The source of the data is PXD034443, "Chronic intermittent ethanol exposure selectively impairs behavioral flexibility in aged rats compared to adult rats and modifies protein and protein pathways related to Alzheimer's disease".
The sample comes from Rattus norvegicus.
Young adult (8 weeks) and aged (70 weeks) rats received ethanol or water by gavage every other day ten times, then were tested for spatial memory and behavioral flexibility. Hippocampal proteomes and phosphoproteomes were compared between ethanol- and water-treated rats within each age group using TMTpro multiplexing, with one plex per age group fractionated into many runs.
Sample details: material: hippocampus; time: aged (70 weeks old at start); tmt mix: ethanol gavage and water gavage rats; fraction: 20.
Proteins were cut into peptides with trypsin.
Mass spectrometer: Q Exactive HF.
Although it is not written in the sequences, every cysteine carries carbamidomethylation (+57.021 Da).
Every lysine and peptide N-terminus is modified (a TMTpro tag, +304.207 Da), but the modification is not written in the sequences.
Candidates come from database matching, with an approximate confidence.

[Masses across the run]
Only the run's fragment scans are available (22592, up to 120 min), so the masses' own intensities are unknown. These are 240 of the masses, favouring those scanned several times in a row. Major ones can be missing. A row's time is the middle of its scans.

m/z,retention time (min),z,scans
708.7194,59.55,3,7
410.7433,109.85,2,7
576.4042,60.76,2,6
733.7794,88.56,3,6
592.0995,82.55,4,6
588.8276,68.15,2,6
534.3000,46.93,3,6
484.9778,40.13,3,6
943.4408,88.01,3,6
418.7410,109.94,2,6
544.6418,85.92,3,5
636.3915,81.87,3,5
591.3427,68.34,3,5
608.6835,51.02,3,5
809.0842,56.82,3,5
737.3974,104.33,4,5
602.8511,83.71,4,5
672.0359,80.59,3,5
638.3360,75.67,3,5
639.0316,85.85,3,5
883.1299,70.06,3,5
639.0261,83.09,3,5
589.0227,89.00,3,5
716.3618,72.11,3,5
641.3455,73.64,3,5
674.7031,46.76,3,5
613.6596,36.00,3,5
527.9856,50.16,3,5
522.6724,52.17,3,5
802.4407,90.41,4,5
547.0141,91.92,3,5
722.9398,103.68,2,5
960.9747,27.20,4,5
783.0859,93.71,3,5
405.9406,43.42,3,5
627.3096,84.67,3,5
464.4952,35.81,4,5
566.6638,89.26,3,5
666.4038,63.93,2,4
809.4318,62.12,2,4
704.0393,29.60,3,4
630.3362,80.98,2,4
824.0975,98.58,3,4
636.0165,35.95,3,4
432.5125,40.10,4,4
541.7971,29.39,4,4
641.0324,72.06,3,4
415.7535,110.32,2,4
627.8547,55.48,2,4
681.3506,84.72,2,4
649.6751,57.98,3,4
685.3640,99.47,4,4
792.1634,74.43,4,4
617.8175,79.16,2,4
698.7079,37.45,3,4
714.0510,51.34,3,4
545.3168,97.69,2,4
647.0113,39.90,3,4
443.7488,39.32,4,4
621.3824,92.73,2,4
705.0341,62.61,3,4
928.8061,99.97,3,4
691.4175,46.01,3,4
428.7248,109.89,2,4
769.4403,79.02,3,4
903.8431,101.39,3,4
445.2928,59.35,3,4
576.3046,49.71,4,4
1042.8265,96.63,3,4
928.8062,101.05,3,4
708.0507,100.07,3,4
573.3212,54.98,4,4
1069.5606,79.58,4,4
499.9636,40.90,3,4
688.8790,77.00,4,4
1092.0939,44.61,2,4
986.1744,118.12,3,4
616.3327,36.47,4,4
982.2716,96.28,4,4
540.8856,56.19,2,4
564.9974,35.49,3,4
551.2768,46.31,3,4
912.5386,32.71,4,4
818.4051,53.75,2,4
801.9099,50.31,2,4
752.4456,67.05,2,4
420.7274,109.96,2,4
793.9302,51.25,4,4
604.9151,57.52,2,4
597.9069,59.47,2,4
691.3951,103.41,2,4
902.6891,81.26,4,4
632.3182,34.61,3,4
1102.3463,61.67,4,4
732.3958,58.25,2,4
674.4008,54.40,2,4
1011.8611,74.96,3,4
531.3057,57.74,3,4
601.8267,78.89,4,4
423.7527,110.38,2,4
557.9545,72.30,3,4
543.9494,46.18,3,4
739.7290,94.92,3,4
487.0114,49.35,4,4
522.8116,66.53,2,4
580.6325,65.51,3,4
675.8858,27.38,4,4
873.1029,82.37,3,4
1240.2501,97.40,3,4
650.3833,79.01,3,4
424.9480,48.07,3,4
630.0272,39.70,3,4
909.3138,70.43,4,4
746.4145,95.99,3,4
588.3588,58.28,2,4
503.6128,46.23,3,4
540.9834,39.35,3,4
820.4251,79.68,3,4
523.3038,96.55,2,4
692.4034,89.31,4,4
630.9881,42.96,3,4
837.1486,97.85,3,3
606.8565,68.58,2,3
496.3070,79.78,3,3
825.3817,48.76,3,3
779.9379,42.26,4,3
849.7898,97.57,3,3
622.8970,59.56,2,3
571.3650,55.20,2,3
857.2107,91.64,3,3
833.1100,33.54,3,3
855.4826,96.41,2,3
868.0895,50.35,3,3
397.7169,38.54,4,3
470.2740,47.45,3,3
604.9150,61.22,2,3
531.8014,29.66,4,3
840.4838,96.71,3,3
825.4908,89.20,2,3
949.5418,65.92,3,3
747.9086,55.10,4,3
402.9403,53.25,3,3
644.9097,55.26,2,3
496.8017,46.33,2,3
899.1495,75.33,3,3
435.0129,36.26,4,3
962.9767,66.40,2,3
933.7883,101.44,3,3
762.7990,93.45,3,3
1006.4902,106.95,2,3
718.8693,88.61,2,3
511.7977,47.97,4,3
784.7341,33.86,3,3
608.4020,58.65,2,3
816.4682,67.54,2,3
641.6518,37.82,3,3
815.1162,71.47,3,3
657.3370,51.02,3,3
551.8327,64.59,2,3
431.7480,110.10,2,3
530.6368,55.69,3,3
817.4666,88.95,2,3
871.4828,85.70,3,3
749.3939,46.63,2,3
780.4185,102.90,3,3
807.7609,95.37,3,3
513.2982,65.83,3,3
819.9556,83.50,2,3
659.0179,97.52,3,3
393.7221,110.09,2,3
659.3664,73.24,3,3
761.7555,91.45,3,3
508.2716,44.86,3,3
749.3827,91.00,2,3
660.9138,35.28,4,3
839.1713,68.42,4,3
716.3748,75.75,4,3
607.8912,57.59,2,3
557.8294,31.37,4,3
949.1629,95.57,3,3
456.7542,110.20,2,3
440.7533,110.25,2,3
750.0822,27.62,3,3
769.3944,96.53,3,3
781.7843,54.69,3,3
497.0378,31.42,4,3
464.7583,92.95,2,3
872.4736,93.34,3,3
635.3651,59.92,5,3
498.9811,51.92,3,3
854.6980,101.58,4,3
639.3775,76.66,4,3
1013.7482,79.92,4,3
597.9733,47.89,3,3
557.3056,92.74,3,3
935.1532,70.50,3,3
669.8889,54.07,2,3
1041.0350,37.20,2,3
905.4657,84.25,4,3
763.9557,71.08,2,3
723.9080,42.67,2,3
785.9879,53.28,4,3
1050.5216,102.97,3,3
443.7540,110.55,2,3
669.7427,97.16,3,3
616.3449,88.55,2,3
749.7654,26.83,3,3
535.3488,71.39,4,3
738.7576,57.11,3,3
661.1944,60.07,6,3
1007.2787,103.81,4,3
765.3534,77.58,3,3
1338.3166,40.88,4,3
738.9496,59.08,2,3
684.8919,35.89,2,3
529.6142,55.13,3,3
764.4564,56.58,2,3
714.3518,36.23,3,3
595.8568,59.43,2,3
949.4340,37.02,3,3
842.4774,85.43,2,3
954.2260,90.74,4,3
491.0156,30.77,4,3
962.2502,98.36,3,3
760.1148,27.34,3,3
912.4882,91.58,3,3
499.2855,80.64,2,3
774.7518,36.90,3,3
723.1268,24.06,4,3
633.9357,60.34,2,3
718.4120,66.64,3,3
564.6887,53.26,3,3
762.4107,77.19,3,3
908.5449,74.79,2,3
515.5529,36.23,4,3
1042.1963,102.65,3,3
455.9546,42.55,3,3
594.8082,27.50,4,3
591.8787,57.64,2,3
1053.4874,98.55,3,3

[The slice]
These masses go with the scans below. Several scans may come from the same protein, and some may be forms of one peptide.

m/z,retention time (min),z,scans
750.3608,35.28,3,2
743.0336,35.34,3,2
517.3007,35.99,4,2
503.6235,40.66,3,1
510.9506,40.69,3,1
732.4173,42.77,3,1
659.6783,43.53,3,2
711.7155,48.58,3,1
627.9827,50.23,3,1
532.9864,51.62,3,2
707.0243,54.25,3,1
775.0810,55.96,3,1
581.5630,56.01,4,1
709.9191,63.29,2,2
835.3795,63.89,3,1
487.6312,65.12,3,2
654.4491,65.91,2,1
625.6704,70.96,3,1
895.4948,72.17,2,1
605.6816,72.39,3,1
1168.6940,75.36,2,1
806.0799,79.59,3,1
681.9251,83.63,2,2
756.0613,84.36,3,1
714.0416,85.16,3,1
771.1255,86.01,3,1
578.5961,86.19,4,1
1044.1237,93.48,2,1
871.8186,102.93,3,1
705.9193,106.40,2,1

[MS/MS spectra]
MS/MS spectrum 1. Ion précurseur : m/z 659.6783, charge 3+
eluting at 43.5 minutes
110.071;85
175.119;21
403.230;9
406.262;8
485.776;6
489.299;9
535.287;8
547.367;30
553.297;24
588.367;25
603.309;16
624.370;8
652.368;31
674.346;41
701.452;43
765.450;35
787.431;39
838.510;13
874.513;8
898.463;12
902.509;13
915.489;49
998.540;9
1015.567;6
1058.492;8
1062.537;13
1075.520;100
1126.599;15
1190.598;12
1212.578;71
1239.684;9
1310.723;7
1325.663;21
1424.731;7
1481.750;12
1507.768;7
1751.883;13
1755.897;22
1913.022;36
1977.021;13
Peak annotations: Imm-H 110.071 | y1 175.119 | y3 403.230 | b1 406.262 | b2-CH4SO 489.299 | b2-H2O 535.287 | b2 553.297 | b3-CH4SO 588.367 | y5 603.309 | a3 624.370 | b3 652.368 | y6 674.346 | b4-CH4SO 701.452 | b4 765.450 | y7 787.431 | b5-CH4SO 838.510 | a5 874.513 | y8-NH3 898.463 | b5 902.509 | y8 915.489 | b6-CH4SO 998.540 | y9-NH3 1058.492 | b6 1062.537 | y9 1075.520 | b7-CH4SO 1126.599 | b7 1190.598 | y10 1212.578 | b8-CH4SO 1239.684 | b9-CH4SO 1310.723 | y11 1325.663 | y12 1424.731 | y13-CH4SO 1507.768 | parent 1977.021
Putative peptide: TM(ox)VLHCQLAAEEVR
Reliability: firm, 99%
Runners-up: nothing close
Source protein: C2CD2-like (C2cd2l, F7EUW3)

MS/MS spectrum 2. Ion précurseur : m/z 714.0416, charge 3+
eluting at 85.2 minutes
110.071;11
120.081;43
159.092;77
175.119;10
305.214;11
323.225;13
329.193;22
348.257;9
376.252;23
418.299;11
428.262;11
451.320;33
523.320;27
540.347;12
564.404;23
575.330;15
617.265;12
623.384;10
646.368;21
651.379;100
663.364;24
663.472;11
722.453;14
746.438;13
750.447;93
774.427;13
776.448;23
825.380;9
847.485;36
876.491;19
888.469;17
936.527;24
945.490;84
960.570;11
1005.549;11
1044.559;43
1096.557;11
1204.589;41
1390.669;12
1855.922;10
Peak annotations: Imm-F 120.081 | Imm-W 159.092 | y1 175.119 | tag ion 305.214 | y3 329.193 | a1 348.257 | b1 376.252 | y4 428.262 | b2 523.320 | y5 575.330 | a3 623.384 | y6 646.368 | b3 651.379 | a4 722.453 | b4 750.447 | y7 774.427 | y8 888.469 | b5 936.527 | y9 945.490 | y10 1044.559 | b6 1096.557 | y11 1204.589 | y12 1390.669
Putative peptide: AFQVWCVGNQAFVGPR
Reliability: firm, 99%
Runners-up: nothing close
Source protein: Very-long-chain 3-oxoacyl-CoA reductase (Hsd17b12, Q6P7R8)

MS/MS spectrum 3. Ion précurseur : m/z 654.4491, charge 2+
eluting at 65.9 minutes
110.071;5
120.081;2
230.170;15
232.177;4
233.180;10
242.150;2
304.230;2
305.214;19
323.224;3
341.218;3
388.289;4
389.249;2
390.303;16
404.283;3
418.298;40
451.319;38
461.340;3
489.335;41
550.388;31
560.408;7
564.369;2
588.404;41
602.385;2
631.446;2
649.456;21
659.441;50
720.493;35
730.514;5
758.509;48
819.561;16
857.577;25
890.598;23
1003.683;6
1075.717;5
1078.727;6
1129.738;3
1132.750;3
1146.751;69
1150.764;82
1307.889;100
Peak annotations: internal AVA 242.150 | tag ion 305.214 | internal AVAV 341.218 | a1 390.303 | b1 418.298 | y1 451.319 | a2 461.340 | b2 489.335 | y2 550.388 | a3 560.408 | b3 588.404 | y3-H2O 631.446 | y3 649.456 | b4 659.441 | y4 720.493 | a5 730.514 | b5 758.509 | y5 819.561 | b6 857.577 | y6 890.598 | parent 1307.889
Putative peptide: LAVAVVK
Reliability: good, 90%
Runners-up: IAVAVVK (speculative, 5%)
Mass alone cannot separate the I and L versions.
Source protein: Serotransferrin (Tf, P12346) (or a close relative)

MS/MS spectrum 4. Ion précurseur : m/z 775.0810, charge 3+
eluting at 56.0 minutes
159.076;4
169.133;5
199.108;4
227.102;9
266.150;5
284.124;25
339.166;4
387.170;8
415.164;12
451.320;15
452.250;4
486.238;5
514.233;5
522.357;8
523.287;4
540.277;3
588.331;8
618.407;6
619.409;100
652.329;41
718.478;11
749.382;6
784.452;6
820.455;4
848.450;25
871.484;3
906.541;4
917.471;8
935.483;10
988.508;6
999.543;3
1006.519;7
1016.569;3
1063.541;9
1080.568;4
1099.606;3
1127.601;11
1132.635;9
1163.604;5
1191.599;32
Peak annotations: internal SA 159.076 | internal EP-CO 199.108 | internal EP 227.102 | internal PEG 284.124 | internal PEGM 415.164 | y1 451.320 | b1 452.250 | internal PEGMV 514.233 | y2 522.357 | b2 523.287 | internal PVSAGQ 540.277 | b3-CH4SO 588.331 | y3 619.409 | b3 652.329 | y4 718.478 | b4 749.382 | b5-CH4SO 784.452 | a5 820.455 | b5 848.450 | b6-CH4SO 871.484 | y6 906.541 | b6-H2O 917.471 | b6 935.483 | b7-H2O 988.508 | b8-CH4SO 999.543 | b7 1006.519 | b8 1063.541 | b9-CH4SO 1127.601 | y8 1132.635 | a9 1163.604 | b9 1191.599
Putative peptide: M(ox)AEPVSAGQPEGMVPAK
Reliability: firm, 99%
Runners-up: nothing close
Source protein: G protein-regulated inducer of neurite outgrowth 1 (Gprin1, A0A8I6AJM0)

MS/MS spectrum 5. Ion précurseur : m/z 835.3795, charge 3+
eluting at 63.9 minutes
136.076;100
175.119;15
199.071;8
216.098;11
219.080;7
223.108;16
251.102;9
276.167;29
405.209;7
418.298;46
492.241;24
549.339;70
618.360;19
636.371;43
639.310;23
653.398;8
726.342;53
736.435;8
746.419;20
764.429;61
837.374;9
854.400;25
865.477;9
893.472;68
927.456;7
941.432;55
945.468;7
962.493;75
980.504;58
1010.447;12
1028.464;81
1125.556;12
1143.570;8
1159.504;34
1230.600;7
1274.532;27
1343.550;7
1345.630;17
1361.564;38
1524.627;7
Peak annotations: Imm-Y 136.076 | y1 175.119 | internal SQ 216.098 | internal MS 219.080 | internal SY-CO 223.108 | internal SY 251.102 | y2 276.167 | y3 405.209 | b1 418.298 | y4 492.241 | b2 549.339 | b3-H2O 618.360 | b3 636.371 | y5 639.310 | y6 726.342 | a4 736.435 | b4-H2O 746.419 | b4 764.429 | y7-NH3 837.374 | y7 854.400 | a5 865.477 | b5 893.472 | y8 941.432 | b6-H2O 962.493 | b6 980.504 | y9-H2O 1010.447 | y9 1028.464 | b7-H2O 1125.556 | b7 1143.570 | y10 1159.504 | b8 1230.600 | y11 1274.532 | y12-H2O 1343.550 | b9 1345.630 | y12 1361.564 | y13 1524.627
Putative peptide: LMSQESYSDMSSQSFSETR
Reliability: firm, 99%
Runners-up: nothing close
Source protein: Prickle planar cell polarity protein 2 (Prickle2, A0ABK0LLG8)

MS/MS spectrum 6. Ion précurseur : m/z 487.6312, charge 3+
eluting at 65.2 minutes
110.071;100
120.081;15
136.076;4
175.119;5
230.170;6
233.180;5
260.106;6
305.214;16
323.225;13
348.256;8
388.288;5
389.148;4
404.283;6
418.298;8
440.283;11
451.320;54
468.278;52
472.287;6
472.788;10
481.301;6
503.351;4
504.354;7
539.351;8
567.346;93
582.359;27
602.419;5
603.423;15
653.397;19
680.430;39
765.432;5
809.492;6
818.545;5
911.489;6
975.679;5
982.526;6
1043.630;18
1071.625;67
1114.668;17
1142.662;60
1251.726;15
Peak annotations: Imm-Y 136.076 | tag ion 305.214 | a1 440.283 | y1 451.320 | b1 468.278 | a2 539.351 | b2 567.346 | y2 582.359 | y3 653.397 | b3 680.430
Putative peptide: YVLQAMK
Reliability: firm, 99%
Runners-up: nothing close
Source protein: Mitochondrial import inner membrane translocase subunit TIM14 (Dnajc19, A6IHT6)

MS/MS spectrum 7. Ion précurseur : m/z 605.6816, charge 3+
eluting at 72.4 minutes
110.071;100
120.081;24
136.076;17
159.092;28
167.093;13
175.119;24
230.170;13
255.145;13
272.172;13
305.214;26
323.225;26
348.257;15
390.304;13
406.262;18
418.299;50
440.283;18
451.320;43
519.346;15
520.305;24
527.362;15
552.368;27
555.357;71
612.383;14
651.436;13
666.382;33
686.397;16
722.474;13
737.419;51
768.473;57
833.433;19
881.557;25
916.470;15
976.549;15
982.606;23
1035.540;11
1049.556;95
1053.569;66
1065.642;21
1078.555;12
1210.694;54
Peak annotations: Imm-H 110.071 | y1 175.119 | y2-NH3 255.145 | y2 272.172 | tag ion 305.214 | a1 390.304 | b1 418.299 | a2 527.362 | b2 555.357 | y5 612.383 | b3 686.397 | y7 768.473 | b4 833.433 | y8 881.557 | b5-H2O 916.470 | y9 982.606 | y10-CH4SO 1065.642
Putative peptide: IHMM(ox)TLGVLNLPR
Reliability: good, 95%
Runners-up: nothing close
Source protein: Fatty acid desaturase 6 (Fads6, D3ZEE9)

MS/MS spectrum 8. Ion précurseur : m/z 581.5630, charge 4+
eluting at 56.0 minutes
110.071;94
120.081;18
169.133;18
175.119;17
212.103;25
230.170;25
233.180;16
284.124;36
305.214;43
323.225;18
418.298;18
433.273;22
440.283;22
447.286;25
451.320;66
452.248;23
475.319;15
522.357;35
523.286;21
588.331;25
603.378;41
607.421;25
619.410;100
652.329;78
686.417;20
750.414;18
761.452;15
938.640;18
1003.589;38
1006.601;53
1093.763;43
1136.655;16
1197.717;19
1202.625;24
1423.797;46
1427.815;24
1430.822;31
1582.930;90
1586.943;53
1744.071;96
Same neutral mass as scan 4, at another charge and at about the same time. The peaks in common include that scan's b1, b2, b3, y1, y2 and y3.
Peak annotations: internal PEG 284.124 | tag ion 305.214 | y1 451.320 | b1 452.248 | y2 522.357 | b2 523.286 | b3-CH4SO 588.331 | y3 619.410 | b3 652.329
Putative peptide: M(ox)AEPVSAGQPEGMVPAK
Reliability: good, 90%
Runners-up: nothing close
Source protein: G protein-regulated inducer of neurite outgrowth 1 (Gprin1, A0A8I6AJM0)

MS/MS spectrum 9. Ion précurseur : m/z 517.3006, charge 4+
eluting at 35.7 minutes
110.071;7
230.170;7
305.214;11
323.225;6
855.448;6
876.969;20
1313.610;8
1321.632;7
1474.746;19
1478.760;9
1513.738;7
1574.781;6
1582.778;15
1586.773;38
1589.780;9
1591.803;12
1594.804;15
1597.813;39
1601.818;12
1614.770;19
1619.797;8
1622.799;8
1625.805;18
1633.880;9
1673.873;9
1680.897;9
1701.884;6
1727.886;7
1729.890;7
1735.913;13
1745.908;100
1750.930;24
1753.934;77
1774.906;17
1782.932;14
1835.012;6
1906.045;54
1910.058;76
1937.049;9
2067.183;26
Peak annotations: none
Putative peptide: unidentified

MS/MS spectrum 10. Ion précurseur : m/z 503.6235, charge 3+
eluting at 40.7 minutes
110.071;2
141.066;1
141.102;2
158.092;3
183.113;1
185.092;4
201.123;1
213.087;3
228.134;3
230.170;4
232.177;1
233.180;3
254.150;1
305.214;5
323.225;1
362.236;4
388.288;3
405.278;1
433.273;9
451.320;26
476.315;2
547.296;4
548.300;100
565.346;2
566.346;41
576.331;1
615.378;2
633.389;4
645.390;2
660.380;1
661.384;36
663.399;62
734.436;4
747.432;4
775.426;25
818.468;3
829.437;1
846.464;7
Peak annotations: internal PD-CO 185.092 | internal PD 213.087 | internal IN 228.134 | tag ion 305.214 | b1 362.236 | a2 405.278 | b2 433.273 | y1 451.320 | b3 548.300 | y2 566.346 | a4 633.389 | y3-H2O 645.390 | b4 661.384 | y3 663.399 | y4 734.436 | a5 747.432 | b5 775.426 | a6 818.468 | b6-NH3 829.437 | b6 846.464
Putative peptide: GADINAPDK
Reliability: firm, 99%
Runners-up: nothing close
Source protein: Myotrophin (Mtpn, P62775)

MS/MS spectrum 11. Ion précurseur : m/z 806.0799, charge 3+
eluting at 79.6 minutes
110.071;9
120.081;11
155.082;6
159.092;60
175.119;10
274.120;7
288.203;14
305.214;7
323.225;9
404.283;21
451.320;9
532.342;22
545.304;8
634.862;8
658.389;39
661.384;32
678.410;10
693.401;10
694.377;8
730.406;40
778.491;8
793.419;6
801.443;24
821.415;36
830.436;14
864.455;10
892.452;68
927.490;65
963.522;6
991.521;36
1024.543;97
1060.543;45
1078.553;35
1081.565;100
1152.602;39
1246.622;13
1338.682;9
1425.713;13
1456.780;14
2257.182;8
Peak annotations: internal GP 155.082 | Imm-W 159.092 | y1 175.119 | internal SW 274.120 | y2 288.203 | tag ion 305.214 | b1 404.283 | b2 532.342 | y5 545.304 | y6 658.389 | b3 661.384 | a4 793.419 | b4 821.415 | y8 830.436 | a5 864.455 | b5 892.452 | y9 927.490 | a6 963.522 | b6 991.521 | y10 1024.543 | b7-H2O 1060.543 | b7 1078.553 | y11 1081.565 | y12 1152.602 | b8-H2O 1246.622 | y13 1338.682 | y14 1425.713
Putative peptide: VQECAVSWAGPPGDLGAEIR
Reliability: firm, 99%
Runners-up: nothing close
Source protein: Membrane-associated guanylate kinase, WW and PDZ domain-containing protein 3 (Magi3, Q9JK71)

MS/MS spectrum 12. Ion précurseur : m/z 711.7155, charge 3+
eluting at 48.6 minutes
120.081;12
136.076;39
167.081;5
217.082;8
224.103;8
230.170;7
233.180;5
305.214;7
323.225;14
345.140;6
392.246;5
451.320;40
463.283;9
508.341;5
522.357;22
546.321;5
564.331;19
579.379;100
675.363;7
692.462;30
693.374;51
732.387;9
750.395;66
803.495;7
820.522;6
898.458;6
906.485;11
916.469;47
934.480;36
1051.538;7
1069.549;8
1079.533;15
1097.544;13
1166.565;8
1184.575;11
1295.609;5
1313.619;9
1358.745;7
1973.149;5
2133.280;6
Peak annotations: Imm-Y 136.076 | internal SE 217.082 | tag ion 305.214 | internal SEQ 345.140 | b1 392.246 | y1 451.320 | b2 463.283 | y2 522.357 | b3-H2O 546.321 | b3 564.331 | y3 579.379 | b4-H2O 675.363 | y4 692.462 | b4 693.374 | b5-H2O 732.387 | b5 750.395 | y5-NH3 803.495 | y5 820.522 | a7 906.485 | b7-H2O 916.469 | b7 934.480 | a8 1069.549 | b8-H2O 1079.533 | b8 1097.544 | b9-H2O 1166.565 | b9 1184.575 | b10-H2O 1295.609 | b10 1313.619
Putative peptide: SATEGPSYSEQLGAK
Reliability: firm, 99%
Runners-up: nothing close
Source protein: Cyclin-dependent kinase-like 5 (Cdkl5, A0A8I5ZVL4)

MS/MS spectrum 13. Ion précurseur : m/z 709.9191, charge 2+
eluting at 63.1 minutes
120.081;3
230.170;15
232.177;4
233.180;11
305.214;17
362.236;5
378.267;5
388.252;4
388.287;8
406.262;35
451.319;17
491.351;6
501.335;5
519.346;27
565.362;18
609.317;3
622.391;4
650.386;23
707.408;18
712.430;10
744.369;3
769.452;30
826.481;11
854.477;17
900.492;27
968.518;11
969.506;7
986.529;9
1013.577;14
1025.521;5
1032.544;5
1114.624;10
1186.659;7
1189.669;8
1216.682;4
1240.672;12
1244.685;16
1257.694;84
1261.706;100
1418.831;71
Peak annotations: Imm-F 120.081 | tag ion 305.214 | a1 378.267 | b1 406.262 | y1 451.319 | a2 491.351 | b2-H2O 501.335 | b2 519.346 | y2 565.362 | a3 622.391 | b3 650.386 | b4 707.408 | y3 712.430 | y4 769.452 | a5 826.481 | b5 854.477 | y5 900.492 | b6 968.518 | y6 1013.577 | parent 1418.831
Putative peptide: TIMGFNK
Reliability: firm, 99%
Runners-up: nothing close
Source protein: Very-long-chain 3-oxoacyl-CoA reductase (Hsd17b12, Q6P7R8)

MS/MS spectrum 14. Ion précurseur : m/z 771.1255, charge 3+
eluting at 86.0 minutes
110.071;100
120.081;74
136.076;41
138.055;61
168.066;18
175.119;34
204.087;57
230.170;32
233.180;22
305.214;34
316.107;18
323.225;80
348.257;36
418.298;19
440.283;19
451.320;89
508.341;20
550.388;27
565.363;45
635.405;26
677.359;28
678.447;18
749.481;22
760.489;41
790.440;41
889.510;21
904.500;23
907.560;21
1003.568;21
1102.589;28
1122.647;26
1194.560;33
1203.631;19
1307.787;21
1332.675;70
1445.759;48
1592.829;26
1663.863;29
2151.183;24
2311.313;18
Peak annotations: Imm-F 120.081 | tag ion 305.214 | y1 451.320 | y2 508.341 | y3 565.363 | y4 678.447 | y5 749.481 | b4 760.489 | b5 907.560 | b7 1122.647
Putative peptide: QLTIFNTQAQIAIGGK
Reliability: good, 95%
Runners-up: nothing close
Source protein: Neurexin-3 (Nrxn3, Q07310)

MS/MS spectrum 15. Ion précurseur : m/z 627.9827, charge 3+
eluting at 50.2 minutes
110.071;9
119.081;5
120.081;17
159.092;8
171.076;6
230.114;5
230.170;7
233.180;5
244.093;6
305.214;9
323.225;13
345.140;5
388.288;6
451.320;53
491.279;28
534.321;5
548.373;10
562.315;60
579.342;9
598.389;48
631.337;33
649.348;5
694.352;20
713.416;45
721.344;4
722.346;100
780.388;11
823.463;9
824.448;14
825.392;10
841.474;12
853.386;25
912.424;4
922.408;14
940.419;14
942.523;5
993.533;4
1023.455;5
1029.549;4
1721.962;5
Peak annotations: Imm-F 120.081 | internal TQ 230.114 | internal QD 244.093 | tag ion 305.214 | internal TQD 345.140 | y1 451.320 | b2 491.279 | a3 534.321 | b3 562.315 | y2 598.389 | a4 694.352 | y3 713.416 | b4 722.346 | y4-H2O 823.463 | y4-NH3 824.448 | a5 825.392 | y4 841.474 | b5 853.386 | a6 912.424 | b6-H2O 922.408 | b6 940.419 | y5 942.523 | b7-H2O 1023.455 | y6 1029.549
Putative peptide: GEACMSTQDFK
Reliability: firm, 99%
Runners-up: nothing close
Source protein: Membrane-associated guanylate kinase, WW and PDZ domain-containing protein 3 (Magi3, Q9JK71)

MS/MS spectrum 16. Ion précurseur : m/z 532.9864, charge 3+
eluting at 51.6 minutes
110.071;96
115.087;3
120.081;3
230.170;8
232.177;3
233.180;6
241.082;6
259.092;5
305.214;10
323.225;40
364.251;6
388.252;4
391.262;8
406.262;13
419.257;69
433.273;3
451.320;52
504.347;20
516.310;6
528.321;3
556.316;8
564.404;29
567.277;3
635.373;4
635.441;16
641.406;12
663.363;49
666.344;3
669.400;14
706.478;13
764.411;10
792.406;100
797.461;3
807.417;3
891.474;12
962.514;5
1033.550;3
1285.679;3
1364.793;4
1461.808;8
Peak annotations: internal EE-H2O 241.082 | internal EE 259.092 | tag ion 305.214 | b1 406.262 | y1 451.320 | b2-H2O 516.310 | y2 564.404 | a3 635.373 | y3 635.441 | b3 663.363 | y4 706.478 | a4 764.411 | b4 792.406 | b5 891.474 | b6 962.514 | b7 1033.550
Putative peptide: TQEEVAALK
Reliability: firm, 99%
Runners-up: nothing close
Source protein: ELKS/Rab6-interacting/CAST family member 1 (Erc1, Q811U3)

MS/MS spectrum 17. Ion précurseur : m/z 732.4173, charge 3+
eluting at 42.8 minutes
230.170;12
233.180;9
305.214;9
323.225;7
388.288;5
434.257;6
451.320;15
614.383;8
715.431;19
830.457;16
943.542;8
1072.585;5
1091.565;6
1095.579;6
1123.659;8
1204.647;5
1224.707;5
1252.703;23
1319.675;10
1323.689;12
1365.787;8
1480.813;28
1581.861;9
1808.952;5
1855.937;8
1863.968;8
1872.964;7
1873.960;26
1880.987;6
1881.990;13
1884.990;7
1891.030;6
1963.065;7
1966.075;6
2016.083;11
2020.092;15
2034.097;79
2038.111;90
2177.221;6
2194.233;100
Peak annotations: tag ion 305.214 | b1 434.257 | y1 451.320 | y2 614.383 | y3 715.431 | y4 830.457 | y5 943.542 | y6 1072.585 | b4 1123.659 | a5 1224.707 | b5 1252.703 | b6 1365.787 | b7 1480.813 | b8 1581.861
Putative peptide: EKQEEIDTYK
Reliability: firm, 99%
Runners-up: nothing close
Source protein: ELKS/Rab6-interacting/CAST family member 1 (Erc1, Q811U3)

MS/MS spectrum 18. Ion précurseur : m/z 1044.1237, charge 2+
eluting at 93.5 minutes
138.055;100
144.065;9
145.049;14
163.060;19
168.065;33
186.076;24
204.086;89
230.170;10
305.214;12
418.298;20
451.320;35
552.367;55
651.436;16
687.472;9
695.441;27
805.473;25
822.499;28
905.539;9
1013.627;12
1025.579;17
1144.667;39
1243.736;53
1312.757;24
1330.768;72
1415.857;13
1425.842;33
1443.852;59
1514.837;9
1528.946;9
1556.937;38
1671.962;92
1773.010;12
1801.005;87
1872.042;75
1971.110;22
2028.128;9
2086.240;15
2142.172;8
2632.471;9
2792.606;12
Peak annotations: tag ion 305.214 | b1 418.298 | y1 451.320 | b4 687.472 | y3 695.441
Putative peptide: LLGVTLYAEQPFK
Reliability: good, 90%
Runners-up: nothing close
Source protein: Mitochondrial intermediate peptidase (Mipep, Q01992)

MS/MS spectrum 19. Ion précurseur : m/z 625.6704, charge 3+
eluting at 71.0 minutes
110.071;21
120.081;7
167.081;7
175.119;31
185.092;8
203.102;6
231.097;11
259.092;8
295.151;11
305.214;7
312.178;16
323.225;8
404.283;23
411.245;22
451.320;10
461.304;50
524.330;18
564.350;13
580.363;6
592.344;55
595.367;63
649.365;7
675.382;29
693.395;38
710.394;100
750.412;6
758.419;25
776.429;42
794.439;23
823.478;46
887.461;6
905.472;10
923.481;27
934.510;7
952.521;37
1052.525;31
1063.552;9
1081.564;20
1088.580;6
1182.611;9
Peak annotations: Imm-H 110.071 | y1 175.119 | internal TT-H2O 185.092 | internal TT 203.102 | internal TE 231.097 | internal EE 259.092 | y2-NH3 295.151 | tag ion 305.214 | y2 312.178 | b1 404.283 | y3 411.245 | b2 461.304 | y4 524.330 | a3 564.350 | b3 592.344 | y5 595.367 | b4-H2O 675.382 | b4 693.395 | y6 710.394 | b5-H2O 776.429 | b5 794.439 | y7 823.478 | b6-H2O 905.472 | b6 923.481 | y8-H2O 934.510 | y8 952.521 | b7 1052.525 | y9-H2O 1063.552 | y9 1081.564 | y10 1182.611
Putative peptide: VGMTTEEIDALVHR
Reliability: firm, 99%
Runners-up: nothing close
Source protein: Methionyl aminopeptidase type 1D (mitochondrial) (Metap1d, A0ABK0LCG9)

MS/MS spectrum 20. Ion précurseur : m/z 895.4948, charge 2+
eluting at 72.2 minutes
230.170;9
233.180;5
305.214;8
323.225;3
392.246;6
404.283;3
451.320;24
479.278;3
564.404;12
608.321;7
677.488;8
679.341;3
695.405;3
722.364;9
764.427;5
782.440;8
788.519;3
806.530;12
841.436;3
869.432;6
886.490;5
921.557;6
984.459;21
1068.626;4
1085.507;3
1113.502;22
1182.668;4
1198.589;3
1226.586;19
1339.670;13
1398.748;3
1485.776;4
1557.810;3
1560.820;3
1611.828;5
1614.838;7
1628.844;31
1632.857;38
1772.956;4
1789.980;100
Peak annotations: tag ion 305.214 | b1 392.246 | y1 451.320 | b2 479.278 | y2 564.404 | b3 608.321 | y3 677.488 | b4 722.364 | y4-H2O 788.519 | y4 806.530 | a5 841.436 | b5 869.432 | parent-H2O++ 886.490 | y5 921.557 | b6 984.459 | y6 1068.626 | a7 1085.507 | b7 1113.502 | y7 1182.668 | a8 1198.589 | b8 1226.586 | b9 1339.670 | y9 1398.748 | parent 1789.980
Putative peptide: SSENFDELLK
Reliability: firm, 99%
Runners-up: nothing close
Source protein: Cellular retinoic acid-binding protein 1 (Crabp1, P62966)

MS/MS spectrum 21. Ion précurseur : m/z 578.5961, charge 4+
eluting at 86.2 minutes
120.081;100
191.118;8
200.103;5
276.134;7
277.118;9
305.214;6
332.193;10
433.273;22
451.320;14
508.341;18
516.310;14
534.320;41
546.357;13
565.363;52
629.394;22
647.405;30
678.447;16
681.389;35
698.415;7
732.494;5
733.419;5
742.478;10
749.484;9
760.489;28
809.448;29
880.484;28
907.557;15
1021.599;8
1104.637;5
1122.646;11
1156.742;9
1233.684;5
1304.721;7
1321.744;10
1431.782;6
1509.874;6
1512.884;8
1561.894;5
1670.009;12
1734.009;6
Same neutral mass as scan 14, in a different charge state and at about the same time. Shared peaks include scan 14's b4, b5, b7, y1, y2, y3, y4 and y5.
Peak annotations: Imm-F 120.081 | internal QA 200.103 | tag ion 305.214 | b1 433.273 | y1 451.320 | y2 508.341 | b2 546.357 | y3 565.363 | b3-H2O 629.394 | b3 647.405 | y4 678.447 | a4 732.494 | b4-H2O 742.478 | y5 749.484 | b4 760.489 | b5 907.557 | b6 1021.599 | b7-H2O 1104.637 | b7 1122.646 | b8-NH3 1233.684 | b9-NH3 1304.721 | b9 1321.744 | b10-H2O 1431.782
Putative peptide: QLTIFNTQAQIAIGGK
Reliability: firm, 99%
Runners-up: nothing close
Source protein: Neurexin-3 (Nrxn3, Q07310)

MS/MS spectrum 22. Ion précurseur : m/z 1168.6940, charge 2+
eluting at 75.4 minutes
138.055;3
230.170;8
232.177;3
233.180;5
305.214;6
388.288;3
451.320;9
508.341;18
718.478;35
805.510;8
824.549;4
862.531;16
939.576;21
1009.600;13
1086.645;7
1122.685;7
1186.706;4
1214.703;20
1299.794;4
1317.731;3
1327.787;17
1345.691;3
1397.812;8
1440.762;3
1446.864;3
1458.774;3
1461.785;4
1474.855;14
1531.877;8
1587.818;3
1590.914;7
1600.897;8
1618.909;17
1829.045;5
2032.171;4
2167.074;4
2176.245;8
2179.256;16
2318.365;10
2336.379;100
Peak annotations: tag ion 305.214 | y1 451.320 | y2 508.341 | y4 718.478 | y5 805.510 | b2 824.549 | y6 862.531 | b3 939.576 | y7 1009.600 | b4 1086.645 | y8 1122.685 | a5 1186.706 | b5 1214.703 | a6 1299.794 | b6 1327.787 | y10 1397.812 | a7 1446.864 | b7 1474.855 | b8 1531.877 | a9 1590.914 | b9-H2O 1600.897 | b9 1618.909 | b11 1829.045 | parent 2336.379
Putative peptide: SKDFQLFGSPLGK
Reliability: firm, 99%
Runners-up: nothing close
Source protein: Serotransferrin (Tf, P12346)

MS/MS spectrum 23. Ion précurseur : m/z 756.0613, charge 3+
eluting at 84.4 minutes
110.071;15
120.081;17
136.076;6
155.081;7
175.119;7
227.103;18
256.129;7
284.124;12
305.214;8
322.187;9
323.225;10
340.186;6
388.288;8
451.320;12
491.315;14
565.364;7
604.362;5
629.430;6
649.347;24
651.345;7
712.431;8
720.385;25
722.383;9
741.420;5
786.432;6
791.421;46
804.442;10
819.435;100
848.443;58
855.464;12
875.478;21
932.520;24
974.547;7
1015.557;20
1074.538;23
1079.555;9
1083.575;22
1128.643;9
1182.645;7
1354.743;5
Peak annotations: Imm-F 120.081 | internal GP 155.081 | y1 175.119 | internal PE 227.103 | internal PAS 256.129 | internal GPE 284.124 | tag ion 305.214 | y2 322.187 | internal PEL 340.186 | b3 649.347 | y5 651.345 | b4 720.385 | y6 722.383 | b5 791.421 | y7 819.435 | b6 848.443 | y8 932.520 | y9-CH4SO 1015.557 | b8 1074.538 | y9 1079.555 | y10-CH4SO 1128.643 | y12-CH4SO 1354.743
Putative peptide: TQDAAGPELM(ox)LPASIEFR
Reliability: firm, 99%
Runners-up: nothing close
Source protein: Afadin (Afdn, O35889)

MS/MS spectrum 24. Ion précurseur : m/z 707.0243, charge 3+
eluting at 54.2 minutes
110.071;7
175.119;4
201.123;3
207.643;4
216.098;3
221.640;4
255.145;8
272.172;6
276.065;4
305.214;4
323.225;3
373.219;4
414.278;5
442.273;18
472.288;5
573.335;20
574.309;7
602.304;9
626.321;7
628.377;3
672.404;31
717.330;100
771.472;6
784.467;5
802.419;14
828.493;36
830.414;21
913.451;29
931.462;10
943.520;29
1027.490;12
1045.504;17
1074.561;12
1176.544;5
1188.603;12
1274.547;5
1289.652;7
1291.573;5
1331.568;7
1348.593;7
Peak annotations: Imm-H 110.071 | y1 175.119 | internal VT 201.123 | internal TN 216.098 | b1++ 221.640 | y2-NH3 255.145 | y2 272.172 | internal CD 276.065 | tag ion 305.214 | y3 373.219 | a1 414.278 | b1 442.273 | y4 472.288 | y5 573.335 | a2 574.309 | b2 602.304 | y6 672.404 | b3 717.330 | y7 771.472 | a4 802.419 | y8 828.493 | b4 830.414 | b5-H2O 913.451 | b5 931.462 | y9 943.520 | b6-H2O 1027.490 | b6 1045.504 | y10 1074.561 | b7 1176.544 | y11 1188.603 | b8-NH3 1274.547 | y12 1289.652 | b8 1291.573 | b9-NH3 1331.568 | b9 1348.593
Putative peptide: HCDLTNMDGVVTVTPR
Reliability: firm, 99%
Runners-up: nothing close
Source protein: Afadin (Afdn, O35889)

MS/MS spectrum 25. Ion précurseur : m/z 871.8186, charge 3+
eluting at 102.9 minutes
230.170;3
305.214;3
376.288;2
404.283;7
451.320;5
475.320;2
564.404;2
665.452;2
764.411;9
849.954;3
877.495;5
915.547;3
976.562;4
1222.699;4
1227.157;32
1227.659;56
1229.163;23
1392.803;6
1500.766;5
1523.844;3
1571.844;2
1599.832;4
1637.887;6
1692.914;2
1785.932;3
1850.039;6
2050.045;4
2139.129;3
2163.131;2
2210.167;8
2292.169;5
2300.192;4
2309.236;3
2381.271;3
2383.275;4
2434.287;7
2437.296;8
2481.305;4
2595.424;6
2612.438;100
Peak annotations: none
Putative peptide: no reliable match

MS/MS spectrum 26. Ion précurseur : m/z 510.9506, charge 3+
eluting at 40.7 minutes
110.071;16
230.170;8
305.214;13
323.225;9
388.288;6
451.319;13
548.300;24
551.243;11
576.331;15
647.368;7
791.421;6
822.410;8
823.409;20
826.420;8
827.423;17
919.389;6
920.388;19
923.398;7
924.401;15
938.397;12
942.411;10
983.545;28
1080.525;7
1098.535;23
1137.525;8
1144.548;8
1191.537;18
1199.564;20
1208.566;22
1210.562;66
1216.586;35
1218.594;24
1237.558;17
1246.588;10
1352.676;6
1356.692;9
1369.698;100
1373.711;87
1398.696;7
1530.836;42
Peak annotations: none
Putative peptide: unidentified

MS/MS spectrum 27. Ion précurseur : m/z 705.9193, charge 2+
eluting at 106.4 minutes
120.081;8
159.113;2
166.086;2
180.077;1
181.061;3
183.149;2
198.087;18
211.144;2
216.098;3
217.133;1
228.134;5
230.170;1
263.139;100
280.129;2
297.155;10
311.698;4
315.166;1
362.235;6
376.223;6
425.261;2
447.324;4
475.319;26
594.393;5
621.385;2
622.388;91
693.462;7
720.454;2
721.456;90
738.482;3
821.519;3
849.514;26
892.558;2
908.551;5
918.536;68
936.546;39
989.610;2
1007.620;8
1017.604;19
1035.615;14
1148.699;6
Peak annotations: Imm-F 120.081 | y1 166.086 | internal LP-CO 183.149 | internal QS-H2O 198.087 | internal LP 211.144 | internal QS 216.098 | internal VQ 228.134 | y2 263.139 | internal VQS-H2O 297.155 | internal VQS 315.166 | b1 362.235 | y3 376.223 | a2 447.324 | b2 475.319 | a3 594.393 | b3 622.388 | a4 693.462 | b4 721.456 | a5 821.519 | b5 849.514 | a6 908.551 | b6-H2O 918.536 | b6 936.546 | a7 1007.620 | b7-H2O 1017.604 | b7 1035.615 | b8 1148.699
Putative peptide: GIFVQSVLPF
Reliability: firm, 99%
Runners-up: nothing close
Source protein: Very-long-chain 3-oxoacyl-CoA reductase (Hsd17b12, Q6P7R8)

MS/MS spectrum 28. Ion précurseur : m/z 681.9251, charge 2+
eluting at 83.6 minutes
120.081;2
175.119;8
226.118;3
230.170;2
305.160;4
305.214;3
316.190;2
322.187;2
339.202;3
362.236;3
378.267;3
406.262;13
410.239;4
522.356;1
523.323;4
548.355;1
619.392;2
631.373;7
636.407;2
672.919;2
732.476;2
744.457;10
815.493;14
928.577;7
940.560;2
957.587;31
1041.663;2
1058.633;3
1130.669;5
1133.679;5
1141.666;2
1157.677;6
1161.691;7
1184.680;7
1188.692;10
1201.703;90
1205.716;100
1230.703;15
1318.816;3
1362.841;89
Peak annotations: Imm-F 120.081 | y1 175.119 | y2-NH3 305.160 | tag ion 305.214 | y2 322.187 | internal PQL 339.202 | a1 378.267 | b1 406.262 | internal PQLA 410.239 | internal PQLAL 523.323 | y4 548.355 | y5 619.392 | b3 631.373 | internal PQLALI 636.407 | parent-H2O++ 672.919 | y6 732.476 | b4 744.457 | b5 815.493 | b6 928.577 | y8-NH3 940.560 | y8 957.587 | b7 1041.663 | parent 1362.841
Putative peptide: TPQLALIFR
Reliability: firm, 99%
Runners-up: nothing close
Source protein: a variant or close relative of Guanine deaminase (Gda, Q9WTT6)

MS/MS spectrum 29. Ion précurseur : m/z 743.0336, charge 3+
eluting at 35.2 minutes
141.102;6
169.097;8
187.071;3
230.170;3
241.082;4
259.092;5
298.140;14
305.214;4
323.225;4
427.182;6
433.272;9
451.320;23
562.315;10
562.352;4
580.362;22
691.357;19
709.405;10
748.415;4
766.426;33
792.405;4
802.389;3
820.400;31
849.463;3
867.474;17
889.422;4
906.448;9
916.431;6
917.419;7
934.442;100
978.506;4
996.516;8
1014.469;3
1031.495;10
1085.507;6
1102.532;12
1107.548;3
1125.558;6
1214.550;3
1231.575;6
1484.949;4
Peak annotations: internal PA-CO 141.102 | internal PA 169.097 | internal GE 187.071 | internal EE-H2O 241.082 | internal EE 259.092 | internal PAE 298.140 | tag ion 305.214 | internal PAEE 427.182 | b1 433.272 | y1 451.320 | b2 562.315 | y2-H2O 562.352 | y2 580.362 | b3 691.357 | y3 709.405 | y4-H2O 748.415 | y4 766.426 | a4 792.405 | b4-H2O 802.389 | b4 820.400 | y5-H2O 849.463 | y5 867.474 | a5 906.448 | b5-H2O 916.431 | b5-NH3 917.419 | b5 934.442 | y6-H2O 978.506 | y6 996.516 | b6-NH3 1014.469 | b6 1031.495 | b7-NH3 1085.507 | b7 1102.532 | y7-H2O 1107.548 | y7 1125.558 | b8-NH3 1214.550 | b8 1231.575
Putative peptide: QEEENPAEETGEEK
Reliability: firm, 99%
Runners-up: nothing close
Source protein: Alpha-endosulfine (Ensa, P60841)

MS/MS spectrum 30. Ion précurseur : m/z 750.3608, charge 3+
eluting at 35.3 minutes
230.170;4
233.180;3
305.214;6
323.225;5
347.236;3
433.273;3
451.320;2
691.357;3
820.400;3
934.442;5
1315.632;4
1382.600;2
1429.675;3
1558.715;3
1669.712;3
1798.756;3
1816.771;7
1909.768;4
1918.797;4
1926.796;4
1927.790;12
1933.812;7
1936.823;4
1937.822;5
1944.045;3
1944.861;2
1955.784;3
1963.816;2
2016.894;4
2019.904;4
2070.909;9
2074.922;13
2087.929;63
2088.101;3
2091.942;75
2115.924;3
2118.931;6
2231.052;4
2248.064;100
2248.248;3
Peak annotations: tag ion 305.214 | b1 433.273 | y1 451.320 | b3 691.357 | b4 820.400 | b5 934.442 | y9 1315.632 | b9 1382.600 | y10 1429.675 | y11 1558.715 | b12 1669.712 | b13 1798.756
Putative peptide: QEEENPAEETGEEK + a sodium ion in place of a proton (+21.982 Da) (site open)
Reliability: tentative, 40%
Runners-up: another sequence or form (tentative, 60%)
Source protein: Alpha-endosulfine (Ensa, P60841), if the peptide is right

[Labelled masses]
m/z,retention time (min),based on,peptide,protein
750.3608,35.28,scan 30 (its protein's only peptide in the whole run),QEEENPAEETGEEK + a sodium ion in place of a proton (+21.982 Da) (site open) (only a guess),"Ensa, if the peptide is right (rests on one peptide)"
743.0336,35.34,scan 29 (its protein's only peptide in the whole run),QEEENPAEETGEEK,Ensa (rests on one peptide)
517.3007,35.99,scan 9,unknown,-
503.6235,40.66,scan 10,GADINAPDK,Mtpn
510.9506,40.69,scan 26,unknown,-
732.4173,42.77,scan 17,EKQEEIDTYK,Erc1
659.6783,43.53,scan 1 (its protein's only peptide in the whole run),TM(ox)VLHCQLAAEEVR,C2cd2l (rests on one peptide)
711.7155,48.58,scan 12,SATEGPSYSEQLGAK,Cdkl5
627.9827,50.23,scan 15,GEACMSTQDFK,Magi3
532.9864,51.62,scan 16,TQEEVAALK,Erc1
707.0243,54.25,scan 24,HCDLTNMDGVVTVTPR,Afdn
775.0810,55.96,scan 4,M(ox)AEPVSAGQPEGMVPAK,Gprin1
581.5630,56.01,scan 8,M(ox)AEPVSAGQPEGMVPAK,Gprin1
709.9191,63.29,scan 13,TIMGFNK,Hsd17b12
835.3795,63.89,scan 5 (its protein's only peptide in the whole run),LMSQESYSDMSSQSFSETR,Prickle2 (rests on one peptide)
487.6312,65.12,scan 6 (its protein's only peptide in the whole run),YVLQAMK,Dnajc19 (rests on one peptide)
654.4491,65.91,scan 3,LAVAVVK,Tf (or a close relative)
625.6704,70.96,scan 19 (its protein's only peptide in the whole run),VGMTTEEIDALVHR,Metap1d (rests on one peptide)
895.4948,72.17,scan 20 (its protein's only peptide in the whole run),SSENFDELLK,Crabp1 (rests on one peptide)
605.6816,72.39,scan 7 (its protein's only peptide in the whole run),IHMM(ox)TLGVLNLPR,Fads6 (rests on one peptide)
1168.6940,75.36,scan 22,SKDFQLFGSPLGK,Tf
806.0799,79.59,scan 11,VQECAVSWAGPPGDLGAEIR,Magi3
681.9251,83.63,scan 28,TPQLALIFR,a variant or close relative of Gda
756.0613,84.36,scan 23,TQDAAGPELM(ox)LPASIEFR,Afdn
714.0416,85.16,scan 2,AFQVWCVGNQAFVGPR,Hsd17b12
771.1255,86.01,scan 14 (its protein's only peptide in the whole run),QLTIFNTQAQIAIGGK,Nrxn3 (rests on one peptide)
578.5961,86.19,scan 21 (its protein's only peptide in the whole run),QLTIFNTQAQIAIGGK,Nrxn3 (rests on one peptide)
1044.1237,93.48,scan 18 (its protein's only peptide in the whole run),LLGVTLYAEQPFK,Mipep (rests on one peptide)
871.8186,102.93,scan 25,unknown,-
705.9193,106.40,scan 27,GIFVQSVLPF,Hsd17b12

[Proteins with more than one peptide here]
- Scans 2, 13 and 27: 3 peptides of Very-long-chain 3-oxoacyl-CoA reductase (Hsd17b12, Q6P7R8). These scans cover residues 33-48, 224-233 and 293-299 of its 312 residues.
- Scans 3 and 22: 2 peptides of Serotransferrin (Tf, P12346). These scans cover residues 115-121 and 298-310 of its 698 residues. 1 of the peptides could also come from a close relative.
- Scans 11 and 15: 2 peptides of Membrane-associated guanylate kinase, WW and PDZ domain-containing protein 3 (Magi3, Q9JK71). These scans cover residues 15-34 and 525-535 of its 1470 residues.
- Scans 16 and 17: 2 peptides of ELKS/Rab6-interacting/CAST family member 1 (Erc1, Q811U3). These scans cover residues 614-623 and 886-894 of its 948 residues.
- Scans 23 and 24: 2 peptides of Afadin (Afdn, O35889). These scans cover residues 449-464 and 591-608 of its 1829 residues.